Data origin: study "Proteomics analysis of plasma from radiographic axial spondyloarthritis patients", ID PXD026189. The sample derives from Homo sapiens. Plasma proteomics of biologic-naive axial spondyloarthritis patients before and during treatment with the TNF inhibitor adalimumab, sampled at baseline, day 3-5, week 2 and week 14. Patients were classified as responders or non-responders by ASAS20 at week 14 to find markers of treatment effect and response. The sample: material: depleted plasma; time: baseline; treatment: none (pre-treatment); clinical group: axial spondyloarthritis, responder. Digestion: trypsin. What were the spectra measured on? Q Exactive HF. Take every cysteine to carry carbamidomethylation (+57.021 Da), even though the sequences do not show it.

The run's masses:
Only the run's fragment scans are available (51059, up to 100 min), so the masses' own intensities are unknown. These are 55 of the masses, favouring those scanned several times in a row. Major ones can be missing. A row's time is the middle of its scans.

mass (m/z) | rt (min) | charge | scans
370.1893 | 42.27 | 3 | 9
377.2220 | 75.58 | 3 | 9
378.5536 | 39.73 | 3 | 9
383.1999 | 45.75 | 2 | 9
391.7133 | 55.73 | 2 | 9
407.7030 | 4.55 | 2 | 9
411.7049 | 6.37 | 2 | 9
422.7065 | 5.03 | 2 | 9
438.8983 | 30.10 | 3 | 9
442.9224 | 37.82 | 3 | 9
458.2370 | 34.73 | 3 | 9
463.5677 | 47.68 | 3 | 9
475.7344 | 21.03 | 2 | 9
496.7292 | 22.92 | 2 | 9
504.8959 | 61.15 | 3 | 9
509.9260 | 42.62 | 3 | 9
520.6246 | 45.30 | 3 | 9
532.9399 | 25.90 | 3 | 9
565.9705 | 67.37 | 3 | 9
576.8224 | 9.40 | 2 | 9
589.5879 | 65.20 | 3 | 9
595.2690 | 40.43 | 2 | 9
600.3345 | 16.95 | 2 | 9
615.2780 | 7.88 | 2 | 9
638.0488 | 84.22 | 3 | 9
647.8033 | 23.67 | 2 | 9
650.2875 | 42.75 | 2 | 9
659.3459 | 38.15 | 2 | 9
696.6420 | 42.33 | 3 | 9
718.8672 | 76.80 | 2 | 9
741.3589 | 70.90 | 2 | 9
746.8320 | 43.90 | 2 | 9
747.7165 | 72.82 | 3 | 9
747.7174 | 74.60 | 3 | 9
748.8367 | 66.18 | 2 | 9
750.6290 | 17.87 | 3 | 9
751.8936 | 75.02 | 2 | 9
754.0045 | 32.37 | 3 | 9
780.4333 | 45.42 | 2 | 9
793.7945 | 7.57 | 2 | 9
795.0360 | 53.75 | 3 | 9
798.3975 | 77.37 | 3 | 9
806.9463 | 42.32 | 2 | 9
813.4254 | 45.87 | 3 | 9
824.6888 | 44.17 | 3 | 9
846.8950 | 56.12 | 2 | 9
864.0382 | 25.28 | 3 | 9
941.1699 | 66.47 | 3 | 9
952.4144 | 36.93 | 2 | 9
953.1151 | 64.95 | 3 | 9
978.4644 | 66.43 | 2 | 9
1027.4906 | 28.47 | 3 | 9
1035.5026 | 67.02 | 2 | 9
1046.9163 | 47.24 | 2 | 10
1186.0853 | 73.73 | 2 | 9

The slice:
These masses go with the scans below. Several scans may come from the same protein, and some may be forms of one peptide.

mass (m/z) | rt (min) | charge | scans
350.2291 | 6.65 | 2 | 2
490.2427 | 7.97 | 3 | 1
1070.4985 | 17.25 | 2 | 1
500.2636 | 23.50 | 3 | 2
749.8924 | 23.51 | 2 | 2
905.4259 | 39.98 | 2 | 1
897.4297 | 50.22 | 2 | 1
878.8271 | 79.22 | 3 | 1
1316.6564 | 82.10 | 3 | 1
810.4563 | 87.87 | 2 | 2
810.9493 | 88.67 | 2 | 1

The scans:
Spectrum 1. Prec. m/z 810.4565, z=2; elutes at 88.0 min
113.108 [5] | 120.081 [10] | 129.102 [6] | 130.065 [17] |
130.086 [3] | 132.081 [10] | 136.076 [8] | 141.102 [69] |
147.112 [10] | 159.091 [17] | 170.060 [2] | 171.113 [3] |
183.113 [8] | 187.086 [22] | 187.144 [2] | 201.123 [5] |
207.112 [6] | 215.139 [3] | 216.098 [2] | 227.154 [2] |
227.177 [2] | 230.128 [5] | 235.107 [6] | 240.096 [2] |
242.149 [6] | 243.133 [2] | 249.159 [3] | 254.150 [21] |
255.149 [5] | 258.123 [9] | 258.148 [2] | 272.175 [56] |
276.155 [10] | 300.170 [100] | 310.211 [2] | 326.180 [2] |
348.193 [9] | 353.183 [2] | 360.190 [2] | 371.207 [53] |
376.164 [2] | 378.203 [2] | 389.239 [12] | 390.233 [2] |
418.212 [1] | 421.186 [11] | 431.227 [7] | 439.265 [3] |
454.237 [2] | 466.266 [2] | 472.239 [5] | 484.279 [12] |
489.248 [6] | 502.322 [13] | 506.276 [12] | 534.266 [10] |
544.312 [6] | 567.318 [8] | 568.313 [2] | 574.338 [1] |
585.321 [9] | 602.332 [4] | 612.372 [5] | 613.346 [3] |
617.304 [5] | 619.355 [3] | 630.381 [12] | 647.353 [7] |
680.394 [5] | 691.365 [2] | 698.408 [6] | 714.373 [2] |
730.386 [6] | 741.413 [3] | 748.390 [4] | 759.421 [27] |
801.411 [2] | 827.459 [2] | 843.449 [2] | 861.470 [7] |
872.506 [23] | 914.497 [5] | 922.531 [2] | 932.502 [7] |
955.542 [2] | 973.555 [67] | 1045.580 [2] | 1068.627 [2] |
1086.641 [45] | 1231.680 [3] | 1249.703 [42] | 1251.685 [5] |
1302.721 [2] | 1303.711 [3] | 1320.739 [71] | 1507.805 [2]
Peaks accounted for: y1-H2O 129.102, y1-NH3 130.086, Imm-Y 136.076, y1 147.112, Imm-W 159.091, internal-LT-CO 187.144, internal-AY-CO 207.112, internal-LT 215.139, internal-LL 227.177, internal-WA-CO 230.128, internal-AY 235.107, internal-QL 242.149, internal-IE 243.133, internal-WA 258.123, a2 272.175, y2 276.155, b2 300.170, internal-AYL 348.193, internal-YLT-H2O 360.190, b3 371.207, internal-YLT 378.203, y3 389.239, internal-WAY 421.186, internal-TIEQ 472.239, internal-IEQL 484.279, y4 502.322, a4 506.276, b4 534.266, y5-H2O 612.372, a5 619.355, y5 630.381, b5 647.353, b6-H2O 730.386, y6-H2O 741.413, y6 759.421, y7 872.506, y8-H2O 955.542, y8 973.555, y9-H2O 1068.627, y9 1086.641, b10 1231.680, y10 1249.703, y11-H2O 1302.721, y11-NH3 1303.711, y11 1320.739
Potential peptides: {"LWAYLTIEQLLEK": 0.99}

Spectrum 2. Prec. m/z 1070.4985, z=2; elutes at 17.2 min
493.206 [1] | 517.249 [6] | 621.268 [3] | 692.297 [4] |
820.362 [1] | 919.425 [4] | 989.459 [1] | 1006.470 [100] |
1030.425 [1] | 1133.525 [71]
Peaks accounted for: none
Potential peptides: no peptide assigned

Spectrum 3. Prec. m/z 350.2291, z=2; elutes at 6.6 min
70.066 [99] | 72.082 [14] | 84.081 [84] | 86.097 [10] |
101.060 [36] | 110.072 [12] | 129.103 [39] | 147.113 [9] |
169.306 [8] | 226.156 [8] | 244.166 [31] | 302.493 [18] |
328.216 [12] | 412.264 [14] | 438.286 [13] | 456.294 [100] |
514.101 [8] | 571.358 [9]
Peaks accounted for: none
Potential peptides: none found

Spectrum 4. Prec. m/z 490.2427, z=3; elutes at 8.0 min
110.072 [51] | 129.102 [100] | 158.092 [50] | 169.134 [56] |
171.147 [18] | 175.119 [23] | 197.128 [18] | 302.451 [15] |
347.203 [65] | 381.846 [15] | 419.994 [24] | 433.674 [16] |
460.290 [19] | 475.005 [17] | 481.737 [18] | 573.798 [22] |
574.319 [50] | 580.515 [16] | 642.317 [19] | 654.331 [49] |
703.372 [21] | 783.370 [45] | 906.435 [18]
Peaks accounted for: Imm-H 110.072, a2 158.092, y1 175.119, y3 347.203, y4 460.290, y10²⁺ 573.798, y11²⁺ 642.317, y6 703.372
Potential peptides: {"NAHGEEKENLTAR": 0.99}

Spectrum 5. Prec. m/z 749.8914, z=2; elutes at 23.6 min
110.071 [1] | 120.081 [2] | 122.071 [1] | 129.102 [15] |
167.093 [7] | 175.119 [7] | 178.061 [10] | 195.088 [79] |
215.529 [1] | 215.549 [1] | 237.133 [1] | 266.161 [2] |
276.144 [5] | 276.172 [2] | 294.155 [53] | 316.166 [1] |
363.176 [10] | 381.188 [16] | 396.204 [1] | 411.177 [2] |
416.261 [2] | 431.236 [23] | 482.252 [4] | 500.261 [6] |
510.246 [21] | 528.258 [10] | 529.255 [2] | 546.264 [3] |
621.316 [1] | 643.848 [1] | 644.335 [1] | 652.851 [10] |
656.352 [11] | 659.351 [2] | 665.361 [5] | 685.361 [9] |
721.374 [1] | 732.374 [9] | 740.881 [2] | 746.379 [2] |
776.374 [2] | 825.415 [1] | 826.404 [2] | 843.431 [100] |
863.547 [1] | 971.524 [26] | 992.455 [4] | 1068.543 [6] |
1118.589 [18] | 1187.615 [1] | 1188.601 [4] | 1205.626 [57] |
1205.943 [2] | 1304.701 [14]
Peaks accounted for: Imm-H 110.071, Imm-F 120.081, a2 167.093, y1 175.119, b2 195.088, internal-HV 237.133, a3 266.161, b3-H2O 276.144, internal-FK 276.172, b3 294.155, b4-H2O 363.176, b4 381.188, y3 431.236, a5 500.261, b5-H2O 510.246, b5 528.258, y4 546.264, y11-H2O²⁺ 643.848, y11-NH3²⁺ 644.335, y11²⁺ 652.851, b6 656.352, y5 659.351, y12²⁺ 721.374, precursor-H2O²⁺ 740.881, y6 746.379, y7-H2O 825.415, y7-NH3 826.404, y7 843.431, y8 971.524, b10 1068.543, y9 1118.589, y10-H2O 1187.615, y10-NH3 1188.601, y10 1205.626, y11 1304.701
Potential peptides: {"GHVSFKPSLDQQR": 0.99}

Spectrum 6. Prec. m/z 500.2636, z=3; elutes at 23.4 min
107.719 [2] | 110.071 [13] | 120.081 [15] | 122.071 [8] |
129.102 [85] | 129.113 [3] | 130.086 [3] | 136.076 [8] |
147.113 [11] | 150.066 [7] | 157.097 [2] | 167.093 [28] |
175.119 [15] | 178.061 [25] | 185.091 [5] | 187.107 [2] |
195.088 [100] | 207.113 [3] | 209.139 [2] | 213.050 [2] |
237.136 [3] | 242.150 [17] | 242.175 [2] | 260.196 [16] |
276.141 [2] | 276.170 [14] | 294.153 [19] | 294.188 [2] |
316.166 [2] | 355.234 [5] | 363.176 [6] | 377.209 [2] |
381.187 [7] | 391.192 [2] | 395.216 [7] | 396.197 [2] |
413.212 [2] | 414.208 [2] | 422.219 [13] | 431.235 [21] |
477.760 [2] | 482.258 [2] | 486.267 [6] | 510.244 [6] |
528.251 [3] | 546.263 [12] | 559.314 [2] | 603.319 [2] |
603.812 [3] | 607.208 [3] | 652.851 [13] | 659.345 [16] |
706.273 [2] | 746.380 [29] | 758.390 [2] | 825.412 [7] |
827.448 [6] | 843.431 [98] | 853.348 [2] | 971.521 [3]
The same neutral mass as scan 5, at another charge and at about the same time. Recurring here: that scan's y1, y3, y4, y5, y6, y7, y8 and y11²⁺.
Peaks accounted for: Imm-H 110.071, Imm-F 120.081, Imm-R 129.113, internal-PS-CO 157.097, a2 167.093, y1 175.119, internal-PS 185.091, internal-VS 187.107, b2 195.088, internal-HV-CO 209.139, internal-HV 237.136, internal-FK 276.170, b3 294.153, b4-H2O 363.176, b7²⁺ 377.209, b4 381.187, y7-H2O²⁺ 413.212, y3-NH3 414.208, y7²⁺ 422.219, y3 431.235, y8²⁺ 486.267, b5-H2O 510.244, b5 528.251, y4 546.263, y10²⁺ 603.319, y11²⁺ 652.851, y5 659.345, y6 746.380, y7-H2O 825.412, y7 843.431, y8 971.521
Potential peptides: {"GHVSFKPSLDQQR": 0.99}

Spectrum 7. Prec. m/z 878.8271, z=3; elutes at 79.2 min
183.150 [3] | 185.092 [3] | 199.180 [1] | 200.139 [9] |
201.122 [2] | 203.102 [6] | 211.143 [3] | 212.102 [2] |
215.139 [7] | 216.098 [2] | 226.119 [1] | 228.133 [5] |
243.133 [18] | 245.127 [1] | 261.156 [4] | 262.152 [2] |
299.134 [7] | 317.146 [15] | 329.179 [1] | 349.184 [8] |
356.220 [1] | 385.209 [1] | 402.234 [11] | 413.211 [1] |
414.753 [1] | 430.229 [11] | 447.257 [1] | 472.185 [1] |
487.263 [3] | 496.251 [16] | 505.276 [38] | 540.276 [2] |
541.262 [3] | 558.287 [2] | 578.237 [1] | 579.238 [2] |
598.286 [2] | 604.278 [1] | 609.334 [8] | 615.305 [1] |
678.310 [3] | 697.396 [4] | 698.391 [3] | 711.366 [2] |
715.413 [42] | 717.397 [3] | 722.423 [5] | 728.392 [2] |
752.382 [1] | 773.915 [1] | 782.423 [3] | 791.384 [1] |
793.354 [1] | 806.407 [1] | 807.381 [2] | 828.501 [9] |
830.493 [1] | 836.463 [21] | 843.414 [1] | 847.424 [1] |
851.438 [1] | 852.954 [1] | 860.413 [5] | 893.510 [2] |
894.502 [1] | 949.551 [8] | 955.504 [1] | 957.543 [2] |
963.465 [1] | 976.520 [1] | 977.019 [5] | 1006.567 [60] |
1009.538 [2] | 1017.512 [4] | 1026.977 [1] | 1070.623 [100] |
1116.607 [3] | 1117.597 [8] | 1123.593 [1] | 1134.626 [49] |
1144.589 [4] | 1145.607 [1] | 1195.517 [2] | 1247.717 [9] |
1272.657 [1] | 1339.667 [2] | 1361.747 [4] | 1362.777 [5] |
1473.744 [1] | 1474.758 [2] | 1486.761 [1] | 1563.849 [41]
Peaks accounted for: none
Potential peptides: unidentified

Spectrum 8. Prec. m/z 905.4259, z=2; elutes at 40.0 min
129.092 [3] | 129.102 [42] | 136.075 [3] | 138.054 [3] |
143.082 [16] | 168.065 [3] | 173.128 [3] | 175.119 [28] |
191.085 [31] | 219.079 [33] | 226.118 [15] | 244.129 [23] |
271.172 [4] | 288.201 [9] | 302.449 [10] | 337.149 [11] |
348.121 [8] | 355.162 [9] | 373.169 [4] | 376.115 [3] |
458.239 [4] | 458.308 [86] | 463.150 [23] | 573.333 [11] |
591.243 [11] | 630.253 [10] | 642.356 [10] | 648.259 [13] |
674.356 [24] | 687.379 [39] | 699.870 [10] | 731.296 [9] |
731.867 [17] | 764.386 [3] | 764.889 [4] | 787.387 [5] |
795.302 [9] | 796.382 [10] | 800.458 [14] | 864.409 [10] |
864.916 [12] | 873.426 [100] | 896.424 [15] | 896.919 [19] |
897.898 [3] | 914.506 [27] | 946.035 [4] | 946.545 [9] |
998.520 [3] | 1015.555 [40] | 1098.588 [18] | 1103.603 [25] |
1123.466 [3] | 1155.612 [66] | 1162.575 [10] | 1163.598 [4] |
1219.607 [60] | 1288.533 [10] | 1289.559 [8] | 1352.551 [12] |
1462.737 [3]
Peaks accounted for: y1 175.119, a2 191.085, b2 219.079, internal-DK 244.129, y2-NH3 271.172, y2 288.201, b3 348.121, internal-EDK-H2O 355.162, internal-EDK 373.169, internal-MED 376.115, y4 458.308, b4 463.150, y5 573.333, b5 591.243, b6-H2O 630.253, y12-CH4SO²⁺ 642.356, b6 648.259, y12²⁺ 674.356, y6 687.379, y13-CH4SO²⁺ 699.870, b7-CH4SO 731.296, y13²⁺ 731.867, y14-CH4SO²⁺ 764.386, y14-CH4SO²⁺ 13C 764.889, y14-H2O²⁺ 787.387, b7 795.302, y14²⁺ 796.382, y7 800.458, precursor-CH4SO²⁺ 873.426, precursor-H2O²⁺ 896.424, precursor-NH3²⁺ 896.919, y8 914.506, y9-NH3 998.520, y9 1015.555, y10-CH4SO 1098.588, b10 1123.466, y11-CH4SO 1155.612, y10 1162.575, y11 1219.607, b12 1352.551, y13 1462.737
Potential peptides: {"SMEDKGM(ox)TNINDGLLR": 0.99}

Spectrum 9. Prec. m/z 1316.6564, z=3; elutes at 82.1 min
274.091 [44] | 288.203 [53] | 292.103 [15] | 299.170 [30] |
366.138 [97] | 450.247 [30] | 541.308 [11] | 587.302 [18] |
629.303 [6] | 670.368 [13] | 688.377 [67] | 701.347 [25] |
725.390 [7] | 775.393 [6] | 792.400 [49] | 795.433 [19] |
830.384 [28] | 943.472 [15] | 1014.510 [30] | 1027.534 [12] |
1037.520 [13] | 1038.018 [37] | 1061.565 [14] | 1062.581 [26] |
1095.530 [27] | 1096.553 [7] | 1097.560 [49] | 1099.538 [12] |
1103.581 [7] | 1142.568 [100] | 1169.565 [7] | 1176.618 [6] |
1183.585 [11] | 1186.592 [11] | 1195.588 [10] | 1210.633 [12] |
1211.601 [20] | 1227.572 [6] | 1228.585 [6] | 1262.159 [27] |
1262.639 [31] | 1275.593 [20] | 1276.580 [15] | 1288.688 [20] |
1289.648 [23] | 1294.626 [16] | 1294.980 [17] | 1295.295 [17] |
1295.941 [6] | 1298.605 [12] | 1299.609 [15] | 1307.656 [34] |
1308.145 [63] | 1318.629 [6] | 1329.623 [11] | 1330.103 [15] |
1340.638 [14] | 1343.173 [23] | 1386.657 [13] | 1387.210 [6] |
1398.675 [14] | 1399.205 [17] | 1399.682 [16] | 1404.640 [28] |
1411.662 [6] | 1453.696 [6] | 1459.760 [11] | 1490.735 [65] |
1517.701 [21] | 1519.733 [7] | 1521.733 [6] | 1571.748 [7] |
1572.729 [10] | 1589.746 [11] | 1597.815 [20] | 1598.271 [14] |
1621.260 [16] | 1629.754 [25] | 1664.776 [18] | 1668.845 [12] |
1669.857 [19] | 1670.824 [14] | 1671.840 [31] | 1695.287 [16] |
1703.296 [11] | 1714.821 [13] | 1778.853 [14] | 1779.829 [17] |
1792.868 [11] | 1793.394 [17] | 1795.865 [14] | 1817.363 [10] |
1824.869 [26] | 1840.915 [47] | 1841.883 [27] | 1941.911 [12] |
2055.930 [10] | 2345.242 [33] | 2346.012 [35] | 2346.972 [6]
Peaks accounted for: b3 299.170, y4 450.247, b6 541.308, y5 587.302, y11-H2O²⁺ 629.303, b7-H2O 670.368, b7 688.377, y6 701.347, y7 830.384, y8 943.472, y9 1014.510, b10 1061.565, y21²⁺ 1227.572, b23-H2O²⁺ 1262.639, y11 1275.593, b12 1288.688, y23²⁺ 1329.623, y12-CH4SO 1340.638, y12 1404.640, y13 1517.701, y27-NH3²⁺ 1572.729, y28-NH3²⁺ 1621.260, y28²⁺ 1629.754, y14 1664.776, y29²⁺ 1703.296, y15-CH4SO 1714.821, y15 1778.853, y31²⁺ 1795.865, b33-H2O²⁺ 1841.883, y16 1941.911, y17 2055.930
Potential peptides: {"NAIGGKFPLYNLGFGNNLNYNFLENM(ox)ALENHGFAR at M+2": 0.90}

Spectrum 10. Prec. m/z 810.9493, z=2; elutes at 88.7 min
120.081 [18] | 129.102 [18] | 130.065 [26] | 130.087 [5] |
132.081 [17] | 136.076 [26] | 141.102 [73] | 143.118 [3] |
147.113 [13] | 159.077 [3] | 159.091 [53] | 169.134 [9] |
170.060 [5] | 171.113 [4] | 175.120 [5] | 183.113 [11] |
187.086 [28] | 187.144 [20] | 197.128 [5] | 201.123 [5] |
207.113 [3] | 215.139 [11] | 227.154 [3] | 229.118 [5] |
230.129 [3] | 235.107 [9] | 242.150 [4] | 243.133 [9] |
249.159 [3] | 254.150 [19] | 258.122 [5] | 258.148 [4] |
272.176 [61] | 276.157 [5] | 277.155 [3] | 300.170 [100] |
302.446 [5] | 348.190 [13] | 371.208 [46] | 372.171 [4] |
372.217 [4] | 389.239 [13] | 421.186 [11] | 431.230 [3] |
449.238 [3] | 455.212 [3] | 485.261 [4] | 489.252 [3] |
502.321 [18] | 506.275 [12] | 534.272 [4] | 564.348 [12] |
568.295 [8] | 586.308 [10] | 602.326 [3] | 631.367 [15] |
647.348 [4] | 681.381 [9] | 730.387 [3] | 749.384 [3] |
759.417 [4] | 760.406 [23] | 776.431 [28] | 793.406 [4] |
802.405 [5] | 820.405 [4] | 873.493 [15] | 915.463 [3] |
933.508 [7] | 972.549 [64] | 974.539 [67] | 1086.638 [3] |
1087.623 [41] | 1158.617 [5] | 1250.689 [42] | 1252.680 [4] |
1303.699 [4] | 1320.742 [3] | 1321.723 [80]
Relative to scan 1, the neutral mass is about 0.99 Da heavier. The peaks in common include that scan's b2, b3, b4, b5, y1, y2, y3 and y4. Shifted by that mass: scan 1's y5 to 631.367, y6 to 760.406, y7 to 873.493, y8 to 974.539, y9 to 1087.623.
Peaks accounted for: y1-H2O 129.102, y1-NH3 130.087, Imm-Y 136.076, y1 147.113, Imm-W 159.091, internal-LT-CO 187.144, internal-LT-H2O 197.128, internal-AY-CO 207.113, internal-LT 215.139, internal-WA-CO 230.129, internal-AY 235.107, internal-IE 243.133, internal-YL-CO 249.159, internal-WA 258.122, y2-H2O 258.148, a2 272.176, y2 276.157, internal-YL 277.155, b2 300.170, internal-AYL 348.190, b3 371.208, y3-NH3 372.217, y3 389.239, internal-WAY 421.186, internal-AYLT 449.238, internal-IEQ(deam)L 485.261, y4 502.321, a4 506.275, b4 534.272, y5 631.367, b5 647.348, b6-H2O 730.387, y6 760.406, y7 873.493, y8 974.539, y9 1087.623, y10 1250.689, y11-H2O 1303.699, y11 1321.723
Potential peptides: {"LWAYLTIEQ(deam)LLEK": 0.99}

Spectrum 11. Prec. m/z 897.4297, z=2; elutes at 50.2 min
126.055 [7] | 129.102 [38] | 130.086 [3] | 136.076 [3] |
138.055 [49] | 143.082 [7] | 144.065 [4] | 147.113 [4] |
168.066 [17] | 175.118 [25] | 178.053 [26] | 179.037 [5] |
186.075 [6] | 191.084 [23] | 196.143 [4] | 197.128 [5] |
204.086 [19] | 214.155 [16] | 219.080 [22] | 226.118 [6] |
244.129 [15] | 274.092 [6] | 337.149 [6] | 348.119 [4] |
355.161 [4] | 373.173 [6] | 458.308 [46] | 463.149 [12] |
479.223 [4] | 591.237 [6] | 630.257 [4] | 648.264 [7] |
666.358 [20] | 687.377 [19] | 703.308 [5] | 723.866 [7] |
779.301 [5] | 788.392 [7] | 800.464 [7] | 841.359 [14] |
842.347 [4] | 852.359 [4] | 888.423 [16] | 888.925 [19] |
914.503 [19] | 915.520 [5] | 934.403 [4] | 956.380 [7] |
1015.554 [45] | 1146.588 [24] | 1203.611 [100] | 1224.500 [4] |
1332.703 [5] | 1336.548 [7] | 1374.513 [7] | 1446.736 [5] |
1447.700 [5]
Against scan 8, this peptide measures about 15.99 Da lighter. Recurring here: scan 8's b5, b6, y1, y4, y6, y7, y8 and y9. Shifted by that mass, divided by the ion's charge: that scan's b7 to 779.301, b12 to 1336.548, y10 to 1146.588, y11 to 1203.611, y12²⁺ to 666.358.
Peaks accounted for: y1 175.118, a2 191.084, b2 219.080, internal-DK 244.129, b3 348.119, internal-EDK-H2O 355.161, internal-EDK 373.173, y4 458.308, b4 463.149, b5 591.237, b6-H2O 630.257, b6 648.264, y12²⁺ 666.358, y6 687.377, y13²⁺ 723.866, b7 779.301, y14²⁺ 788.392, y7 800.464, precursor-H2O²⁺ 888.423, precursor-NH3²⁺ 888.925, y8 914.503, y9 1015.554, y10 1146.588, y11 1203.611, b12 1336.548, y13 1446.736
Potential peptides: {"SMEDKGMTNINDGLLR": 0.99}

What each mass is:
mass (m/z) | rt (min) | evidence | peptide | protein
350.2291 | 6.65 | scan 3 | unknown | -
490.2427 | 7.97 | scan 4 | NAHGEEKENLTAR | ITIH3
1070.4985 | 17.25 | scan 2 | unknown | -
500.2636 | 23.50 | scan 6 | GHVSFKPSLDQQR | ITIH3
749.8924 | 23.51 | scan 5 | GHVSFKPSLDQQR | ITIH3
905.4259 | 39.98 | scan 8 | SMEDKGM(ox)TNINDGLLR | ITIH3
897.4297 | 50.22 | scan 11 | SMEDKGMTNINDGLLR | ITIH3
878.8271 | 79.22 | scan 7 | unknown | -
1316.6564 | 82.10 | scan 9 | NAIGGKFPLYNLGFGNNLNYNFLENM(ox)ALENHGFAR at M+2 | ITIH3
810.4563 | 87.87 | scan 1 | LWAYLTIEQLLEK | ITIH3
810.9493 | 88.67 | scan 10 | LWAYLTIEQ(deam)LLEK | ITIH3

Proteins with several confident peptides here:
- Scans 1, 4, 5, 6, 8, 9, 10 and 11: 5 peptides of Inter-alpha-trypsin inhibitor heavy chain H3 (ITIH3, Q06033). These scans cover residues 222-234, 353-368, 414-448, 557-569 and 572-584 of its 890 residues.